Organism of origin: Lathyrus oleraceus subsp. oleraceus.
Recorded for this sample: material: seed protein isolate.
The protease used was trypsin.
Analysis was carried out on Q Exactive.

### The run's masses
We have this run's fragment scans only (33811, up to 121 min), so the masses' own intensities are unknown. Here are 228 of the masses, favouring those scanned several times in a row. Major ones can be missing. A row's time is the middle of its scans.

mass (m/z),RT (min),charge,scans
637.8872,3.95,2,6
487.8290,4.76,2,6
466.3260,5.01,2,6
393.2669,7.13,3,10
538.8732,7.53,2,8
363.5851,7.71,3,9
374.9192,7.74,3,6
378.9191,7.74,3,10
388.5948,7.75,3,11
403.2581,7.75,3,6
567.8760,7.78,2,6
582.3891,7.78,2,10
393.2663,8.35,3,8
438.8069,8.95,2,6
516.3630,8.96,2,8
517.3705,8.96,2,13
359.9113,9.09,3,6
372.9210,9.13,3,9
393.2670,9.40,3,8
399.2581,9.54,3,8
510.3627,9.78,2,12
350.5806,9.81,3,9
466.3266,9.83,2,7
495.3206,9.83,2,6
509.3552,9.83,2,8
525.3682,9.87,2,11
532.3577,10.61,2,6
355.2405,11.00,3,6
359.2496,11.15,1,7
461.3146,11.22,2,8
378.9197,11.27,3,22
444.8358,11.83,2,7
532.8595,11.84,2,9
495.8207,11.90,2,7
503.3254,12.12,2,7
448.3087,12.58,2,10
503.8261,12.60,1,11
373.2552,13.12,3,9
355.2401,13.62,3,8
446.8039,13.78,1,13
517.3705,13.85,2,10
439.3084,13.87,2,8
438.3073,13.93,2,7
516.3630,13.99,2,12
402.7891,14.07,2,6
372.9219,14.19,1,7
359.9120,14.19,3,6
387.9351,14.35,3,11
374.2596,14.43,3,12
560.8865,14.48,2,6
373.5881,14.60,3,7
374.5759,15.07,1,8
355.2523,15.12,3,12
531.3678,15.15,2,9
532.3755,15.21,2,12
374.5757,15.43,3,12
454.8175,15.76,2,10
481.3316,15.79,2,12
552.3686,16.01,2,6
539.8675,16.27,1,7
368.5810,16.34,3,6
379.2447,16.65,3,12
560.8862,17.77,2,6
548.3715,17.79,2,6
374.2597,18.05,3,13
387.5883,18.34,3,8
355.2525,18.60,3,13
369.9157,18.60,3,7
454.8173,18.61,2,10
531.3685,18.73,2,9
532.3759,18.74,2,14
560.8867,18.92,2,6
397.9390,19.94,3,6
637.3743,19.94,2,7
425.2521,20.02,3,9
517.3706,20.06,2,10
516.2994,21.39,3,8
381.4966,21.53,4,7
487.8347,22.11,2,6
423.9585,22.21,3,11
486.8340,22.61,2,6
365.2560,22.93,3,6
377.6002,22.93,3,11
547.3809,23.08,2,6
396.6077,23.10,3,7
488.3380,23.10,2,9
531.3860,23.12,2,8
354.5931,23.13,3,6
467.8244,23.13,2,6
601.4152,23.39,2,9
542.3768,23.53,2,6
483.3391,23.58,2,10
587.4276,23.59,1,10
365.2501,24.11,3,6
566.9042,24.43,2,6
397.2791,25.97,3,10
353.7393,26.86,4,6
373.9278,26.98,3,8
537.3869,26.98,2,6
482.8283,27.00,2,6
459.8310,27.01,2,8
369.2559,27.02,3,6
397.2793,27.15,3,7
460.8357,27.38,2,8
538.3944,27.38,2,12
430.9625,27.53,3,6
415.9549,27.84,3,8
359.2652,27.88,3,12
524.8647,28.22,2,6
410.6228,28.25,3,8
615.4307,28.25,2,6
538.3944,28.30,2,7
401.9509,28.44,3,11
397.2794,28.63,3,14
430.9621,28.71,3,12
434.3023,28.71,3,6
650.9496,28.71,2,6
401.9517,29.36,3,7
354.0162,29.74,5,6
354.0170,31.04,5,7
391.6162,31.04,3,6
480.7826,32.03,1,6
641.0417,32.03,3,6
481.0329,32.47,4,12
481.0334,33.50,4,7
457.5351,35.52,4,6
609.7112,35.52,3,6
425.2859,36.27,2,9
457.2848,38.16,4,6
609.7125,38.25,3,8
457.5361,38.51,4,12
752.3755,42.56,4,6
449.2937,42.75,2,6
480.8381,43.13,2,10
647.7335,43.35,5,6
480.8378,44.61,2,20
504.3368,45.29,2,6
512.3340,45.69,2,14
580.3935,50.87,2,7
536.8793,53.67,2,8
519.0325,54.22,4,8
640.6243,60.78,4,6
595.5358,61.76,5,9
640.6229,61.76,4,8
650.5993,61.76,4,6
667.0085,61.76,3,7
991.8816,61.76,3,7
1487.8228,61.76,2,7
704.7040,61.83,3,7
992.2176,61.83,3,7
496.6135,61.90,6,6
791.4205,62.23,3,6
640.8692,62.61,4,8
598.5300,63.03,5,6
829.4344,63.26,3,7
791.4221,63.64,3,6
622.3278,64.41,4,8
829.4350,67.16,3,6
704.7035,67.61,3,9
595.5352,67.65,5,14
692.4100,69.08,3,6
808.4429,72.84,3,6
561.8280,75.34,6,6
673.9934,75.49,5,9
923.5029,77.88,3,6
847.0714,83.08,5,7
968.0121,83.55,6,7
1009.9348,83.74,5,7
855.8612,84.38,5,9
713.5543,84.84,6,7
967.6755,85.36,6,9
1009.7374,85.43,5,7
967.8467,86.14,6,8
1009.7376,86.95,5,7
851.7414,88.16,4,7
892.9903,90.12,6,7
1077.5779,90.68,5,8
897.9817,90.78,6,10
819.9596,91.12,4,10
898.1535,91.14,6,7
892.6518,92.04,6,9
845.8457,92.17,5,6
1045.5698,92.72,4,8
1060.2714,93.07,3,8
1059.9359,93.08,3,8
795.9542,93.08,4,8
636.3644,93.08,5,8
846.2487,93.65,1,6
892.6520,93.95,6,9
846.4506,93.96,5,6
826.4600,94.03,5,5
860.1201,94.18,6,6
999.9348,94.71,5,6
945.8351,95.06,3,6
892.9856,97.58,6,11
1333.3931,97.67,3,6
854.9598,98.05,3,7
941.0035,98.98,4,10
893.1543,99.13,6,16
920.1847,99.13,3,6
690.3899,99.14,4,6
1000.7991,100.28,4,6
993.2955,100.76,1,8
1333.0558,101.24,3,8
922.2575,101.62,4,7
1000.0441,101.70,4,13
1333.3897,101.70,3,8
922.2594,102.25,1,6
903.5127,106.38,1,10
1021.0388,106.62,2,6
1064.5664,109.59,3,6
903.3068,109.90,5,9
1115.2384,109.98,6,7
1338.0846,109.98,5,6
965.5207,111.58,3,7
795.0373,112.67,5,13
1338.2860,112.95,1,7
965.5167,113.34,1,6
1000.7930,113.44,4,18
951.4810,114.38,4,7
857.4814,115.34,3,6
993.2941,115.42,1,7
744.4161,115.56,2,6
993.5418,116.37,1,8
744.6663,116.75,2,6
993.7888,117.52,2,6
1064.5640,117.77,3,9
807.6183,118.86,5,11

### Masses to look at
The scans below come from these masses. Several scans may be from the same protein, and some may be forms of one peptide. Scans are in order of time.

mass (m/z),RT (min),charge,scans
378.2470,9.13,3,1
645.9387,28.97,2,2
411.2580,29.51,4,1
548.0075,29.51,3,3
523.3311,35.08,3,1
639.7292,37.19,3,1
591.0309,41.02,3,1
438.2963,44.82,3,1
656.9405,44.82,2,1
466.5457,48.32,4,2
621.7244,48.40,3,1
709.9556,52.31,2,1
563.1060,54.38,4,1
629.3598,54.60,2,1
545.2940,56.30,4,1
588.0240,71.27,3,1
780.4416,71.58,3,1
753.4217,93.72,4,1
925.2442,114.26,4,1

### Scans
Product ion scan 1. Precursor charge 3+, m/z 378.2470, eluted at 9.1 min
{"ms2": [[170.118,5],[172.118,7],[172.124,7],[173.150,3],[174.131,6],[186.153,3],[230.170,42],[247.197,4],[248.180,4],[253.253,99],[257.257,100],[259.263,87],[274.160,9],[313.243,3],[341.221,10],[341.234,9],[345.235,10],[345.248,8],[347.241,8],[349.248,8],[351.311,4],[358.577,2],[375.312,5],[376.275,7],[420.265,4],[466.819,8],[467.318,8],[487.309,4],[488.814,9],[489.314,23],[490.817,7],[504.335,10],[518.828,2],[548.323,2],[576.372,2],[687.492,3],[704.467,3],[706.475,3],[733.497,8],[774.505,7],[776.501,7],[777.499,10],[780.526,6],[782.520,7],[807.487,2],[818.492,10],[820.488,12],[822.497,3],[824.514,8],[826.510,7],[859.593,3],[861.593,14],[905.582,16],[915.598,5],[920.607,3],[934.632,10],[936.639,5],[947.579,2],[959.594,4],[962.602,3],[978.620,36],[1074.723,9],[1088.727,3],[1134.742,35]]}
Best candidate: unassigned

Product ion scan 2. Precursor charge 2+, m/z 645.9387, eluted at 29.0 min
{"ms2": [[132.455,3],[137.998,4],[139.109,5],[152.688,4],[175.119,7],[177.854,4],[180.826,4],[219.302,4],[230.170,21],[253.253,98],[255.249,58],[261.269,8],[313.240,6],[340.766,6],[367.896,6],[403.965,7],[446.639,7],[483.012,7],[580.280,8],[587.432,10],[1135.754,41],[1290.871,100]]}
Best candidate: no peptide assigned

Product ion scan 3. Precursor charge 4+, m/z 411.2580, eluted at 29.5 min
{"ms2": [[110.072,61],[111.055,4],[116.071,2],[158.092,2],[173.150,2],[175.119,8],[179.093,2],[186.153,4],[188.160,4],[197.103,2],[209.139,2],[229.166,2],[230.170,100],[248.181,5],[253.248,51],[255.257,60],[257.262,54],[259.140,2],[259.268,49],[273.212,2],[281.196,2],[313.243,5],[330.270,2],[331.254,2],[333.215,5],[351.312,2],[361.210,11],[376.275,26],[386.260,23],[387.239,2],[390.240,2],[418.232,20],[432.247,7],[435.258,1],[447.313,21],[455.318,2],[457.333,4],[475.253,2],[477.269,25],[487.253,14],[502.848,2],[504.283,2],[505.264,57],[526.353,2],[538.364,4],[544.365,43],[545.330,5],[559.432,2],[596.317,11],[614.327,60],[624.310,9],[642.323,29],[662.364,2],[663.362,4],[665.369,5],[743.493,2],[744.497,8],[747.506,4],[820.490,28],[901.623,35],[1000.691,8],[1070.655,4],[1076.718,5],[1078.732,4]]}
Best candidate: (tmt)-MGSHVK(tmt)PAK(tmt)
Conf.: 99%
From: VOC domain-containing protein (KIW84_075951, A0A9D4VV01)
Annotated peaks: 110.07 imm H; 230.17 intact tag; 333.22 a1; 361.21 b1; 376.28 y1; 390.24 a2; 418.23 b2; 447.31 y2; 477.27 a3; 487.25 b3-H2O; 505.26 b3; 526.35 y3-H2O; 544.37 y3; 614.33 a4; 624.31 b4-H2O; 642.32 b4; 901.62 y4; 1000.69 y5

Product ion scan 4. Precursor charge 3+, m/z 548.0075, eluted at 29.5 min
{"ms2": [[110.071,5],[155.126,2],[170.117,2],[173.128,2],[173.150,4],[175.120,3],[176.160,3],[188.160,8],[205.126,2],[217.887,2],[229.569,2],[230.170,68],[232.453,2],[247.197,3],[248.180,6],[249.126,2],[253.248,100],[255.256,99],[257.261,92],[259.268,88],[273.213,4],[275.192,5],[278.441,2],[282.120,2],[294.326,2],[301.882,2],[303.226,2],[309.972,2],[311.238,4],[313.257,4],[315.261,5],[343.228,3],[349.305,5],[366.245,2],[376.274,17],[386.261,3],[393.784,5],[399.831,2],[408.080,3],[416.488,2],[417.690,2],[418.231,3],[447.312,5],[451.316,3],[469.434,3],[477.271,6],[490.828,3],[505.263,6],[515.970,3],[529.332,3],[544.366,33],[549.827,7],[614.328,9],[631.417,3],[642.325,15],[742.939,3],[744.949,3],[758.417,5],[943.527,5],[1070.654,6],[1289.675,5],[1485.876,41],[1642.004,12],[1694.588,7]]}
Same neutral mass as scan 3, in a different charge state and at about the same time. Recurring here: that scan's b2, b3, b4, y1, y2 and y3.
Best candidate: (tmt)-MGSHVK(tmt)PAK(tmt)
Conf.: 90%
From: VOC domain-containing protein (KIW84_075951, A0A9D4VV01)
Annotated peaks: 110.07 imm H; 230.17 intact tag; 376.27 y1; 418.23 b2; 447.31 y2; 451.32 y4^2; 477.27 a3; 505.26 b3; 544.37 y3; 549.83 b6^2; 614.33 a4; 642.33 b4; 1642.00 prec

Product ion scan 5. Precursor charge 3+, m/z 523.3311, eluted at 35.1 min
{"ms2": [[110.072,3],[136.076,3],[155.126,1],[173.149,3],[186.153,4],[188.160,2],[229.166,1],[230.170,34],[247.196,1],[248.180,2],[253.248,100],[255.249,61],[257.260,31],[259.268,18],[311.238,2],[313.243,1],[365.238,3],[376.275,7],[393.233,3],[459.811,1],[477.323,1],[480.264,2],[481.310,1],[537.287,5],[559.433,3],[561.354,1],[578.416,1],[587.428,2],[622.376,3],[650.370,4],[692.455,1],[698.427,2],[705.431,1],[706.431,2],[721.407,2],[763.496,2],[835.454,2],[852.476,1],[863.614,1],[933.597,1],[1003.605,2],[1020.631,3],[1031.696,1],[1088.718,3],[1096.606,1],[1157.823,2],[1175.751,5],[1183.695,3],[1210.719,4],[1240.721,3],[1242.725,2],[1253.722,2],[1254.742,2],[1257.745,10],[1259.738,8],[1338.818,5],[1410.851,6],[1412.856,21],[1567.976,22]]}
Best candidate: (tmt)-YSGLANK(tmt)K(tmt)
Conf.: 90%
From: 60S ribosomal protein L28-2 (KIW84_045945, A0A9D4XQ49)
Annotated peaks: 136.08 imm Y; 230.17 intact tag; 365.24 a1; 376.28 y1; 393.23 b1; 459.81 y4^2; 480.26 b2; 537.29 b3; 622.38 a4; 650.37 b4; 721.41 b5; 835.45 b6; 1031.70 y5; 1088.72 y6; 1175.75 y7; 1567.98 prec

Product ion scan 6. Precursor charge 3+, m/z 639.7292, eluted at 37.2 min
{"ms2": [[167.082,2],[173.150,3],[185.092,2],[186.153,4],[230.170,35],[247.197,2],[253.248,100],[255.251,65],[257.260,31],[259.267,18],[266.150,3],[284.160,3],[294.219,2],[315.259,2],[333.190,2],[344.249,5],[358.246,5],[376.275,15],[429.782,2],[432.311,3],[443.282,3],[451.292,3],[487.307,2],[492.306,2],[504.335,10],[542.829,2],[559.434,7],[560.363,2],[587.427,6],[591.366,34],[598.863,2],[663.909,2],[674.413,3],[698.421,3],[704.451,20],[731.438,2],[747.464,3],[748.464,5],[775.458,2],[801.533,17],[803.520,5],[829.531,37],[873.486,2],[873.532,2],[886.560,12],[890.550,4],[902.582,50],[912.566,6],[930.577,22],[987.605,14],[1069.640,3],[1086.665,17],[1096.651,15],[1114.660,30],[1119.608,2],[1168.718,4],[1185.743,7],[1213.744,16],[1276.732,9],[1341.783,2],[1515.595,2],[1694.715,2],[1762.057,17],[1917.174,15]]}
Best candidate: (tmt)-K(tmt)QNTPSVLSQK(tmt)
Conf.: 99%
From: 60S ribosomal protein L28-2 (KIW84_045945, A0A9D4XQ49)
Annotated peaks: 230.17 intact tag; 266.15 int. PSV-H2O; 284.16 int. PSV; 294.22 b1^2; 358.25 b2^2; 376.28 y1; 487.31 y2-NH3; 504.34 y2; 559.43 a1; 587.43 b1; 591.37 y3; 663.91 b8^2; 698.42 b9-H2O^2; 704.45 y4; 801.53 a3; 803.52 y5; 829.53 b3; 873.53 y6-NH3; 890.55 y6; 902.58 a4; 912.57 b4-H2O; 930.58 b4; 987.61 y7; 1086.67 a6; 1096.65 b6-H2O; 1114.66 b6; 1917.17 prec

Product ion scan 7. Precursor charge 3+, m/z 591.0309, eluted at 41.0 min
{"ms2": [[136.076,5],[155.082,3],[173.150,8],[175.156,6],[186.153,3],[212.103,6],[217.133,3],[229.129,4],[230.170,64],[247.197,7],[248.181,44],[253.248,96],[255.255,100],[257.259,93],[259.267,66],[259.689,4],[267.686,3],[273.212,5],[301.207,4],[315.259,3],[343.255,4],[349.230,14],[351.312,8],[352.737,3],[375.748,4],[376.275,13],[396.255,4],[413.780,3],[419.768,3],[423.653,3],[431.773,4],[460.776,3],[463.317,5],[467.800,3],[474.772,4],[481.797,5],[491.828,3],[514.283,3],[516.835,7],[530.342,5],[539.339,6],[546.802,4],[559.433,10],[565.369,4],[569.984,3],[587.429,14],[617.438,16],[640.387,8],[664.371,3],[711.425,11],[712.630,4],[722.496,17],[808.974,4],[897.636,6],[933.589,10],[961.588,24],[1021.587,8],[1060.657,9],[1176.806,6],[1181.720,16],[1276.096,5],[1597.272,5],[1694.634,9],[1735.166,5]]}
Best candidate: (tmt)-K(tmt)YPNVATYK(tmt)
Conf.: 99%
From: Putative thioredoxin (trx, Q257C6)
Annotated peaks: 136.08 imm Y; 230.17 intact tag; 375.75 b2^2; 376.28 y1; 539.34 y2; 559.43 a1; 587.43 b1; 640.39 y3; 711.43 y4; 722.50 a2; 933.59 a4; 961.59 b4; 1021.59 y7; 1060.66 b5

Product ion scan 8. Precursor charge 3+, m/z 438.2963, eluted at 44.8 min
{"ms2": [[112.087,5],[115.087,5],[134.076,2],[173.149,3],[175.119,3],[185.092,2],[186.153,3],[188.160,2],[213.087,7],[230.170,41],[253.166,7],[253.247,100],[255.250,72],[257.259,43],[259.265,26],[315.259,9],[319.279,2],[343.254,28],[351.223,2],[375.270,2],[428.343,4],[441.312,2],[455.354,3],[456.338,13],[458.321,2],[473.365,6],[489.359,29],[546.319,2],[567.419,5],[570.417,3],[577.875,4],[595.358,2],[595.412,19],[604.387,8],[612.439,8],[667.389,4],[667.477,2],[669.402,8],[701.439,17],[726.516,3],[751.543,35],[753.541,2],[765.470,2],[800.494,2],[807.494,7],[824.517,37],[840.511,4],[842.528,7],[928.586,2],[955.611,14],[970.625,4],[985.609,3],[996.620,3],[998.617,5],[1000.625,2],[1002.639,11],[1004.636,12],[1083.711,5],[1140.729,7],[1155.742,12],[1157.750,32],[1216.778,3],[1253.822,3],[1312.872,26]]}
Best candidate: (tmt)-LIRPDLK(tmt)
Conf.: 99%
From: Asparagine synthetase [glutamine-hydrolyzing] (KIW84_052709, A0A9D5ACB3)
Annotated peaks: 112.09 imm R-NH3; 230.17 intact tag; 315.26 a1; 343.25 b1; 351.22 y4^2; 428.34 a2; 456.34 b2; 489.36 y2; 595.41 b3-NH3; 604.39 y3; 612.44 b3; 701.44 y4; 807.49 b5-NH3; 824.52 b5; 840.51 y5-NH3; 970.63 y6; 1312.87 prec

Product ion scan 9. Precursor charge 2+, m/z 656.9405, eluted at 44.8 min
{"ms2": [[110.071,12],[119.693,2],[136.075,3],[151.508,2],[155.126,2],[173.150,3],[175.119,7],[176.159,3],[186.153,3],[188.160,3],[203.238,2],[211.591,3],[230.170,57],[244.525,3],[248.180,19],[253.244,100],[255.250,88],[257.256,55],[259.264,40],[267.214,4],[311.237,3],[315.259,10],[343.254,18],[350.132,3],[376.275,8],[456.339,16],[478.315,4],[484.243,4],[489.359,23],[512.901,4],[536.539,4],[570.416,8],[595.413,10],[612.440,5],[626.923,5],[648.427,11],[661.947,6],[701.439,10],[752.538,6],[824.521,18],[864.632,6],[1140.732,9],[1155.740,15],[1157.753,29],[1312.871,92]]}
The same neutral mass as scan 8, in a different charge state and at about the same time. Recurring here: scan 8's b1, b2, b3, b5, y2 and y4.
Best candidate: (tmt)-LIRPDLK(tmt)
Conf.: 95%
From: Asparagine synthetase [glutamine-hydrolyzing] (KIW84_052709, A0A9D5ACB3)
Annotated peaks: 230.17 intact tag; 315.26 a1; 343.25 b1; 376.28 y1; 456.34 b2; 489.36 y2; 595.41 b3-NH3; 612.44 b3; 648.43 prec-NH3^2; 701.44 y4; 824.52 b5; 1312.87 prec

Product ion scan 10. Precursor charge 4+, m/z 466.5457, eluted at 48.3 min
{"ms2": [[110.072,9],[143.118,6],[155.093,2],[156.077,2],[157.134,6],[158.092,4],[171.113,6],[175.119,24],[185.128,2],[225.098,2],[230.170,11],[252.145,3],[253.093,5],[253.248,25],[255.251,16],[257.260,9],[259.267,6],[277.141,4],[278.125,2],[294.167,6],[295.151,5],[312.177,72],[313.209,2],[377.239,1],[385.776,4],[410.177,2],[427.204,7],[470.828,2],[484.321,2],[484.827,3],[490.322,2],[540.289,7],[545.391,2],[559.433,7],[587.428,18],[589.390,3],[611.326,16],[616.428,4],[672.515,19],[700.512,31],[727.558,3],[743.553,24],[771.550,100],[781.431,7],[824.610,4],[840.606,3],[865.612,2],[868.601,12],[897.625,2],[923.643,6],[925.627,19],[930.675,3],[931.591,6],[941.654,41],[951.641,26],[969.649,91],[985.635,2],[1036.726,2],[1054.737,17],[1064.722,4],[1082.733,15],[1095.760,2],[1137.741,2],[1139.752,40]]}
Best candidate: (tmt)-K(tmt)LAPTIGIAIDHR
Conf.: 99%
From: 60S ribosomal protein L13 (KIW84_060211, A0A9D4VZG3)
Annotated peaks: 110.07 imm H; 143.12 int. IG-CO; 157.13 int. LA-CO; 158.09 y1-NH3; 171.11 int. IG; 175.12 y1; 185.13 int. LA; 225.10 int. DH-CO; 230.17 intact tag; 253.09 int. DH; 294.17 y2-H2O; 295.15 y2-NH3; 312.18 y2; 410.18 y3-NH3; 427.20 y3; 540.29 y4; 559.43 a1; 587.43 b1; 611.33 y5; 672.52 a2; 700.51 b2; 743.55 a3; 771.55 b3; 781.43 y7; 840.61 a4; 868.60 b4; 941.65 a5; 951.64 b5-H2O; 969.65 b5; 1054.74 a6; 1064.72 b6-H2O; 1082.73 b6; 1139.75 b7

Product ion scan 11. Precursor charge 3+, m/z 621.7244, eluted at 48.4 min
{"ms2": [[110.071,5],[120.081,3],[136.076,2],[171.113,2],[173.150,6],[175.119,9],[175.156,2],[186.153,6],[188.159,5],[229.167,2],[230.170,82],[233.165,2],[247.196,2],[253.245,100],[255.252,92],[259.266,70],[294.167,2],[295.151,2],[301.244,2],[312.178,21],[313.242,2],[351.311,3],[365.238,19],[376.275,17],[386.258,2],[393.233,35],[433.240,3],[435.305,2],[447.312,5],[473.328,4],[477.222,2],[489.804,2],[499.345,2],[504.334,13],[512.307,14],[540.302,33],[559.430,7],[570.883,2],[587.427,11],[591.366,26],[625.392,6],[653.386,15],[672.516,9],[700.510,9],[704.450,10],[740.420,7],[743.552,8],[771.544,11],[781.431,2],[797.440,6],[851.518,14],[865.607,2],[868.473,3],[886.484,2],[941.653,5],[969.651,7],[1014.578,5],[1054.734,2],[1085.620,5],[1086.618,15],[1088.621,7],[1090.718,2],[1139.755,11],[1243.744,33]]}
Same neutral mass as scan 10, in a different charge state and at about the same time. Recurring here: scan 10's b1, b2, b3, b5, b7, y1, y2 and y7.
Best candidate: (tmt)-K(tmt)LAPTIGIAIDHR
Conf.: 90%
From: 60S ribosomal protein L13 (KIW84_060211, A0A9D4VZG3)
Annotated peaks: 110.07 imm H; 175.12 y1; 230.17 intact tag; 294.17 y2-H2O; 295.15 y2-NH3; 312.18 y2; 559.43 a1; 587.43 b1; 672.52 a2; 700.51 b2; 743.55 a3; 771.54 b3; 781.43 y7; 941.65 a5; 969.65 b5; 1139.76 b7

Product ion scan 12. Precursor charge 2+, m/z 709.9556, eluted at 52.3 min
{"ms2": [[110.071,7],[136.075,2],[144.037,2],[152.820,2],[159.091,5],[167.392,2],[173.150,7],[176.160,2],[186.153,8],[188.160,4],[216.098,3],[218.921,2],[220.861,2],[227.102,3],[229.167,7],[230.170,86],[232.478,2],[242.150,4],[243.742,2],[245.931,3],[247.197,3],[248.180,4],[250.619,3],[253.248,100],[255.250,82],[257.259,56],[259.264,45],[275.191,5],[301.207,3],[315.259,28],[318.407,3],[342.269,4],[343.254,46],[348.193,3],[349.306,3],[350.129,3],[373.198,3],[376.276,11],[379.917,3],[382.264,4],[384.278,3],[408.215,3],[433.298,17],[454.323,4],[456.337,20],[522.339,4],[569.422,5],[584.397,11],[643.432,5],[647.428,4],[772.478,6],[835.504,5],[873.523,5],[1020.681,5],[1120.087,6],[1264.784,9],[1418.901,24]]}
Best candidate: (tmt)-LLQSTTIGK(tmt)
Conf.: 99%
From: glucan endo-1,3-beta-D-glucosidase (KIW84_050188, A0A9D5AC29)
Annotated peaks: 230.17 intact tag; 315.26 a1; 343.25 b1; 376.28 y1; 433.30 y2; 456.34 b2; 584.40 b3; 647.43 y4; 772.48 b5; 835.50 y6; 873.52 b6; 1418.90 prec

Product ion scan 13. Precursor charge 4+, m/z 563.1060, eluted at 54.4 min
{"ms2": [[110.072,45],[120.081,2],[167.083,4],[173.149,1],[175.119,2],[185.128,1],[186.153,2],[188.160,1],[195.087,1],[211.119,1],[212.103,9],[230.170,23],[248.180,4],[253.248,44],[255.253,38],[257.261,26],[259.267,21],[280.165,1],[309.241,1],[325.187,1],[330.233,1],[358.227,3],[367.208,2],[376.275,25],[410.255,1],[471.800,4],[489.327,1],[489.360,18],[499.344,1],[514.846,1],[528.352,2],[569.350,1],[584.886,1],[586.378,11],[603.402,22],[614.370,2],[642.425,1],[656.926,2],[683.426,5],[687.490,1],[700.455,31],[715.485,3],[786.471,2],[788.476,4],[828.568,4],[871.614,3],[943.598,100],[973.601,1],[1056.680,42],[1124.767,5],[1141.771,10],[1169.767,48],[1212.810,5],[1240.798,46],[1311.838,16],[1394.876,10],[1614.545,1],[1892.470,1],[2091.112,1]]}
Best candidate: (tmt)-QK(tmt)LDILAATHPNLK(tmt)
Conf.: 99%
From: NADH-cytochrome b5 reductase (KIW84_041359, A0A9D4XCF2)
Annotated peaks: 110.07 imm H; 185.13 int. LA; 212.10 int. PN; 230.17 intact tag; 325.19 int. PNL; 330.23 a1; 358.23 b1; 376.28 y1; 489.36 y2; 586.38 y3-NH3; 603.40 y3; 683.43 y4-NH3; 687.49 a2; 700.46 y4; 715.49 b2; 828.57 b3; 943.60 b4; 1056.68 b5; 1141.77 a6; 1169.77 b6; 1212.81 a7; 1240.80 b7; 1311.84 b8; 1394.88 b9-H2O

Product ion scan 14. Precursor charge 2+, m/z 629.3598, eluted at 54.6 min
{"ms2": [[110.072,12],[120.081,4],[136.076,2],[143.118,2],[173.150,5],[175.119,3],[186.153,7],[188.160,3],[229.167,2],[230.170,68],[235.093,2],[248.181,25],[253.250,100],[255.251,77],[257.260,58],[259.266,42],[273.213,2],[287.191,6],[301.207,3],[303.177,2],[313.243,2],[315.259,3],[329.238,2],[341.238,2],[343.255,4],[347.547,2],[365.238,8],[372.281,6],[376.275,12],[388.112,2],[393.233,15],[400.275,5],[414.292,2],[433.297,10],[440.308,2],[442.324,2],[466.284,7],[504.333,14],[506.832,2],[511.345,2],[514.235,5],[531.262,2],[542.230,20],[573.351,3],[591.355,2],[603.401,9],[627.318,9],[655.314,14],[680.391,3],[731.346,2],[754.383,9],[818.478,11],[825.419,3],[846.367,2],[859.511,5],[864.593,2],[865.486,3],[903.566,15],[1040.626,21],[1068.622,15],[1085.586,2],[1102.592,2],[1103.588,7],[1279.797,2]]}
Best candidate: [+229.1629]-YC[+45.9877]IVAGK[+229.1629]
Conf.: 85%
Other candidates: another sequence or form (prob. 15%)
From: 3-oxoacyl-[acyl-carrier-protein] synthase I, chloroplastic (KIW84_072307, A0A9D4VL38)
Annotated peaks: 136.08 imm Y; 230.17 intact tag; 365.24 a1; 376.28 y1; 393.23 b1; 433.30 y2; 504.33 y3; 514.24 a2; 542.23 b2; 603.40 y4; 627.32 a3; 655.31 b3; 754.38 b4; 825.42 b5; 865.49 y6

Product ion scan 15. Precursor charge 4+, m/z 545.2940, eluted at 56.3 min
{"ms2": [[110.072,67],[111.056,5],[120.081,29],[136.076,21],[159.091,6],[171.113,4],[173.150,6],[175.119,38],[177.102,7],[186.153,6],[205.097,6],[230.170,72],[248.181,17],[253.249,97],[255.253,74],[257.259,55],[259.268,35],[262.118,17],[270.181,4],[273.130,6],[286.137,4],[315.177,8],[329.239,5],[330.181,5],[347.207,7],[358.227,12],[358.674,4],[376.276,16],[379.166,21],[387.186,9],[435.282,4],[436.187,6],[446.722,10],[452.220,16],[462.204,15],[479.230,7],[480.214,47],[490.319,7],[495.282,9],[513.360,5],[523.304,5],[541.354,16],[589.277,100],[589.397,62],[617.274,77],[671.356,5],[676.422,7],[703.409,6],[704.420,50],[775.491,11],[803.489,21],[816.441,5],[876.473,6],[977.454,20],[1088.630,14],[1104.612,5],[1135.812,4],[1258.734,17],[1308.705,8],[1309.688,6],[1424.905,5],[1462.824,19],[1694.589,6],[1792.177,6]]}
Best candidate: [+229.1629]-C[+45.9877]THVGFGLVLGDDGK[+229.1629]R
Conf.: 90%
From: arginine--tRNA ligase (KIW84_030766, A0A9D5AWN3)
Annotated peaks: 110.07 imm H; 120.08 imm F; 171.11 int. GL; 175.12 y1; 177.10 int. GF-CO; 205.10 int. GF; 230.17 intact tag; 262.12 int. GFG; 270.18 int. GLV; 286.14 int. LGD; 358.67 b4^2; 379.17 b1; 387.19 b5^2; 452.22 a2; 462.20 b2-H2O; 480.21 b2; 495.28 y7^2; 589.28 a3; 589.40 y3; 617.27 b3; 671.36 b11-H2O^2; 703.41 y11^2; 704.42 y4; 876.47 y6; 977.45 b7; 1088.63 y8; 1258.73 y10; 1462.82 y12

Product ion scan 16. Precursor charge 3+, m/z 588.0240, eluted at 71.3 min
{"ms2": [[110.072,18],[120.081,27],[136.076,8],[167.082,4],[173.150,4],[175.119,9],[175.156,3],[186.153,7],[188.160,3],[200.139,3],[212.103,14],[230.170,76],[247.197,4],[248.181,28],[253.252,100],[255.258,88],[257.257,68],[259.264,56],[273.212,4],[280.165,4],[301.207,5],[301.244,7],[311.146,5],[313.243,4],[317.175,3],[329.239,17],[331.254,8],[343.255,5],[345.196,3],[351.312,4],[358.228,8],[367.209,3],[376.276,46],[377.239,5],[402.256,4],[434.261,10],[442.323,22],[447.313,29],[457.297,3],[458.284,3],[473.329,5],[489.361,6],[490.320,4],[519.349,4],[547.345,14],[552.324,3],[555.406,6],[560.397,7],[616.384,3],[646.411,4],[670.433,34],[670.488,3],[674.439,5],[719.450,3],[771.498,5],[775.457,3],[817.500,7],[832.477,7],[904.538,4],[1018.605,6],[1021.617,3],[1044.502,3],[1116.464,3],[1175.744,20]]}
Best candidate: (tmt)-VLIDFSSPNIAK(tmt)
Conf.: 99%
From: arginine--tRNA ligase (KIW84_030766, A0A9D5AWN3)
Annotated peaks: 120.08 imm F; 230.17 intact tag; 301.24 a1; 329.24 b1; 376.28 y1; 442.32 b2; 447.31 y2; 555.41 b3; 560.40 y3; 670.43 b4; 674.44 y4; 771.50 y5; 817.50 b5; 904.54 b6

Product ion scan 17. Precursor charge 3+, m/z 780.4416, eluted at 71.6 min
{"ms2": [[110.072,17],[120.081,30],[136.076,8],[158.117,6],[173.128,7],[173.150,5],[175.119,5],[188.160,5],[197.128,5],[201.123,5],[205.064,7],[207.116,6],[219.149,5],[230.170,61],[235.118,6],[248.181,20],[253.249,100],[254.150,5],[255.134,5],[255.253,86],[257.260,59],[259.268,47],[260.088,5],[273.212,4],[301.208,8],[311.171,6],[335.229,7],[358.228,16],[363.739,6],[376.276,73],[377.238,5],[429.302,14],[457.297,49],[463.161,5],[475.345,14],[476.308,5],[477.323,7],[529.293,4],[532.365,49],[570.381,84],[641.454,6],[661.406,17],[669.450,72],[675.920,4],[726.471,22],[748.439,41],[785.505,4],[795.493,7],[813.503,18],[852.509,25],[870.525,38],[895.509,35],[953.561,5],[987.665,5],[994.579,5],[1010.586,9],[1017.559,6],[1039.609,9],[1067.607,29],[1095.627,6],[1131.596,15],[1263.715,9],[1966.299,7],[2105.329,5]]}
Best candidate: (tmt)-AGVLVGSGM(ox)GGLTVFSEGVK(tmt)
Conf.: 99%
From: 3-oxoacyl-[acyl-carrier-protein] synthase I, chloroplastic (KIW84_072307, A0A9D4VL38)
Annotated peaks: 120.08 imm F; 173.13 int. TV-CO; 201.12 int. TV; 205.06 int. GM(ox); 230.17 intact tag; 273.21 a1; 301.21 b1; 358.23 b2; 376.28 y1; 429.30 a3; 457.30 b3; 475.35 y2; 532.37 y3; 570.38 b4; 641.45 a5; 661.41 y4; 669.45 b5; 726.47 b6; 748.44 y5; 785.51 a7; 795.49 b7-H2O; 813.50 b7; 852.51 b8-H2O; 870.53 b8; 895.51 y6; 953.56 b9-CH4SO; 994.58 y7; 1010.59 b10-CH4SO; 1017.56 b9; 1067.61 b11-CH4SO; 1095.63 y8; 1131.60 b11

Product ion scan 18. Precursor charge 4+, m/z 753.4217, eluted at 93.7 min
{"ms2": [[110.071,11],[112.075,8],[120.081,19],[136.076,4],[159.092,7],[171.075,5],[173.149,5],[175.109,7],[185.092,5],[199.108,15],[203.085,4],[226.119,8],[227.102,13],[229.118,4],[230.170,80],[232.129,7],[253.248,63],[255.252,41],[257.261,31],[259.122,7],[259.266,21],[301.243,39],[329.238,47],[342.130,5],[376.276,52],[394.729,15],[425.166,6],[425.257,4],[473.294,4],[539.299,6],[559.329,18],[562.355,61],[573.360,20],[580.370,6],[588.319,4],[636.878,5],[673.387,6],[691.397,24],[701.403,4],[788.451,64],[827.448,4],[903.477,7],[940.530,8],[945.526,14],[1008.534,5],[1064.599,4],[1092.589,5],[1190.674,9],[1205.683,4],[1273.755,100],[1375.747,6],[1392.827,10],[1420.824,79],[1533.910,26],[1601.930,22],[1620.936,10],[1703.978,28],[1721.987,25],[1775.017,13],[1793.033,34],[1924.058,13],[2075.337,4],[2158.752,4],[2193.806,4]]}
Best candidate: (tmt)-VPFLDK(tmt)DFISTAMAIDPEWK(tmt)
Conf.: 99%
From: Asparagine synthetase [glutamine-hydrolyzing] (KIW84_052709, A0A9D5ACB3)
Annotated peaks: 120.08 imm F; 159.09 imm W; 199.11 int. PE-CO; 203.09 int. AM; 227.10 int. PE; 229.12 int. LD; 230.17 intact tag; 301.24 a1; 329.24 b1; 342.13 int. DPE; 376.28 y1; 394.73 y4^2; 473.29 int. DK(tmt); 562.36 y2; 573.36 b3; 588.32 int. DK(tmt)D; 673.39 y3-H2O; 691.40 y3; 701.40 int. LDK(tmt)D; 788.45 y4; 903.48 y5; 945.53 int. PFLDK(tmt)D; 1273.76 b7; 1392.83 a8; 1420.82 b8; 1533.91 b9; 1620.94 b10; 1703.98 b11-H2O; 1721.99 b11; 1775.02 b12-H2O; 1793.03 b12; 1924.06 b13

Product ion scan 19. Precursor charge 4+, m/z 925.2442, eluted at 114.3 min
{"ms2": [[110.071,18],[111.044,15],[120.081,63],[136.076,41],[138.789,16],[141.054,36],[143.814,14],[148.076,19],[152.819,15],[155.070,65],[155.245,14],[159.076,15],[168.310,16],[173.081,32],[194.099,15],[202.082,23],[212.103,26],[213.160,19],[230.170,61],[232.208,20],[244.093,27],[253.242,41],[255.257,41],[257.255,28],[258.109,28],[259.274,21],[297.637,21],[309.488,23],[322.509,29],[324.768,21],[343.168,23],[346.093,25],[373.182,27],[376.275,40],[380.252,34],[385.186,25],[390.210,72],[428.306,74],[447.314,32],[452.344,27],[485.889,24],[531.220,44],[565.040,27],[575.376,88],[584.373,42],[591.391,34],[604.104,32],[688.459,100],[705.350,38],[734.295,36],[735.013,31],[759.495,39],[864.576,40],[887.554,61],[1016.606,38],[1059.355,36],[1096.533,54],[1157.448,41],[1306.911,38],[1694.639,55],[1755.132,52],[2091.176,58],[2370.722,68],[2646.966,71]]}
Best candidate: (tmt)-VVFIAQEINEEFSNQILATLLYLDSIDNTR
Conf.: 90%
From: ATP-dependent Clp protease proteolytic subunit (KIW84_076726, A0A9D4ZZV4)
Annotated peaks: 120.08 imm F; 136.08 imm Y; 230.17 intact tag; 373.18 y3-NH3; 390.21 y3; 428.31 b2; 575.38 b3; 688.46 b4; 705.35 y6; 759.50 b5; 887.55 b6; 1016.61 b7; 1096.53 y9

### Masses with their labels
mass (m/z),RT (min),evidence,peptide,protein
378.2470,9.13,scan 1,no label,-
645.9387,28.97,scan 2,no label,-
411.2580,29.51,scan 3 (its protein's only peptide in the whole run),(tmt)-MGSHVK(tmt)PAK(tmt),VOC domain-containing protein (A0A9D4VV01) (rests on one peptide)
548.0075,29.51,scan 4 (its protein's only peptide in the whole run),(tmt)-MGSHVK(tmt)PAK(tmt),VOC domain-containing protein (A0A9D4VV01) (rests on one peptide)
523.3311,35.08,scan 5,(tmt)-YSGLANK(tmt)K(tmt),60S ribosomal protein L28-2 (A0A9D4XQ49)
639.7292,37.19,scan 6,(tmt)-K(tmt)QNTPSVLSQK(tmt),60S ribosomal protein L28-2 (A0A9D4XQ49)
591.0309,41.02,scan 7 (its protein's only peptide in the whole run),(tmt)-K(tmt)YPNVATYK(tmt),trx (rests on one peptide)
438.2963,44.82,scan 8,(tmt)-LIRPDLK(tmt),Asparagine synthetase [glutamine-hydrolyzing] (A0A9D5ACB3)
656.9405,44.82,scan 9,(tmt)-LIRPDLK(tmt),Asparagine synthetase [glutamine-hydrolyzing] (A0A9D5ACB3)
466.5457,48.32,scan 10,(tmt)-K(tmt)LAPTIGIAIDHR,60S ribosomal protein L13 (A0A9D4VZG3)
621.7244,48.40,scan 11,(tmt)-K(tmt)LAPTIGIAIDHR,60S ribosomal protein L13 (A0A9D4VZG3)
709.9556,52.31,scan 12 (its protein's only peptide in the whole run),(tmt)-LLQSTTIGK(tmt),"glucan endo-1,3-beta-D-glucosidase (A0A9D5AC29) (rests on one peptide)"
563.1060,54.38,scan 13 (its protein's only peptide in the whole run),(tmt)-QK(tmt)LDILAATHPNLK(tmt),NADH-cytochrome b5 reductase (A0A9D4XCF2) (rests on one peptide)
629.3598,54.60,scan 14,[+229.1629]-YC[+45.9877]IVAGK[+229.1629],"3-oxoacyl-[acyl-carrier-protein] synthase I, chloroplastic (A0A9D4VL38)"
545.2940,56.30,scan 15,[+229.1629]-C[+45.9877]THVGFGLVLGDDGK[+229.1629]R,arginine--tRNA ligase (A0A9D5AWN3)
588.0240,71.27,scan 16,(tmt)-VLIDFSSPNIAK(tmt),arginine--tRNA ligase (A0A9D5AWN3)
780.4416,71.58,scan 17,(tmt)-AGVLVGSGM(ox)GGLTVFSEGVK(tmt),"3-oxoacyl-[acyl-carrier-protein] synthase I, chloroplastic (A0A9D4VL38)"
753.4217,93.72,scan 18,(tmt)-VPFLDK(tmt)DFISTAMAIDPEWK(tmt),Asparagine synthetase [glutamine-hydrolyzing] (A0A9D5ACB3)
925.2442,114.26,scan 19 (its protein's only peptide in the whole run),(tmt)-VVFIAQEINEEFSNQILATLLYLDSIDNTR,ATP-dependent Clp protease proteolytic subunit (A0A9D4ZZV4) (rests on one peptide)

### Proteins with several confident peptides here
- Scans 5 and 6: 2 peptides of 60S ribosomal protein L28-2 (KIW84_045945, A0A9D4XQ49). These scans cover residues 105-112 and 134-144 of its 200 residues.
- Scans 8, 9 and 18: 2 peptides of Asparagine synthetase [glutamine-hydrolyzing] (KIW84_052709, A0A9D5ACB3). These scans cover residues 396-422 of its 570 residues.
- Scans 14 and 17: 2 peptides of 3-oxoacyl-[acyl-carrier-protein] synthase I, chloroplastic (KIW84_072307, A0A9D4VL38). These scans cover residues 150-156 and 177-196 of its 489 residues.
- Scans 15 and 16: 2 peptides of arginine--tRNA ligase (KIW84_030766, A0A9D5AWN3). These scans cover residues 134-145 and 381-396 of its 595 residues.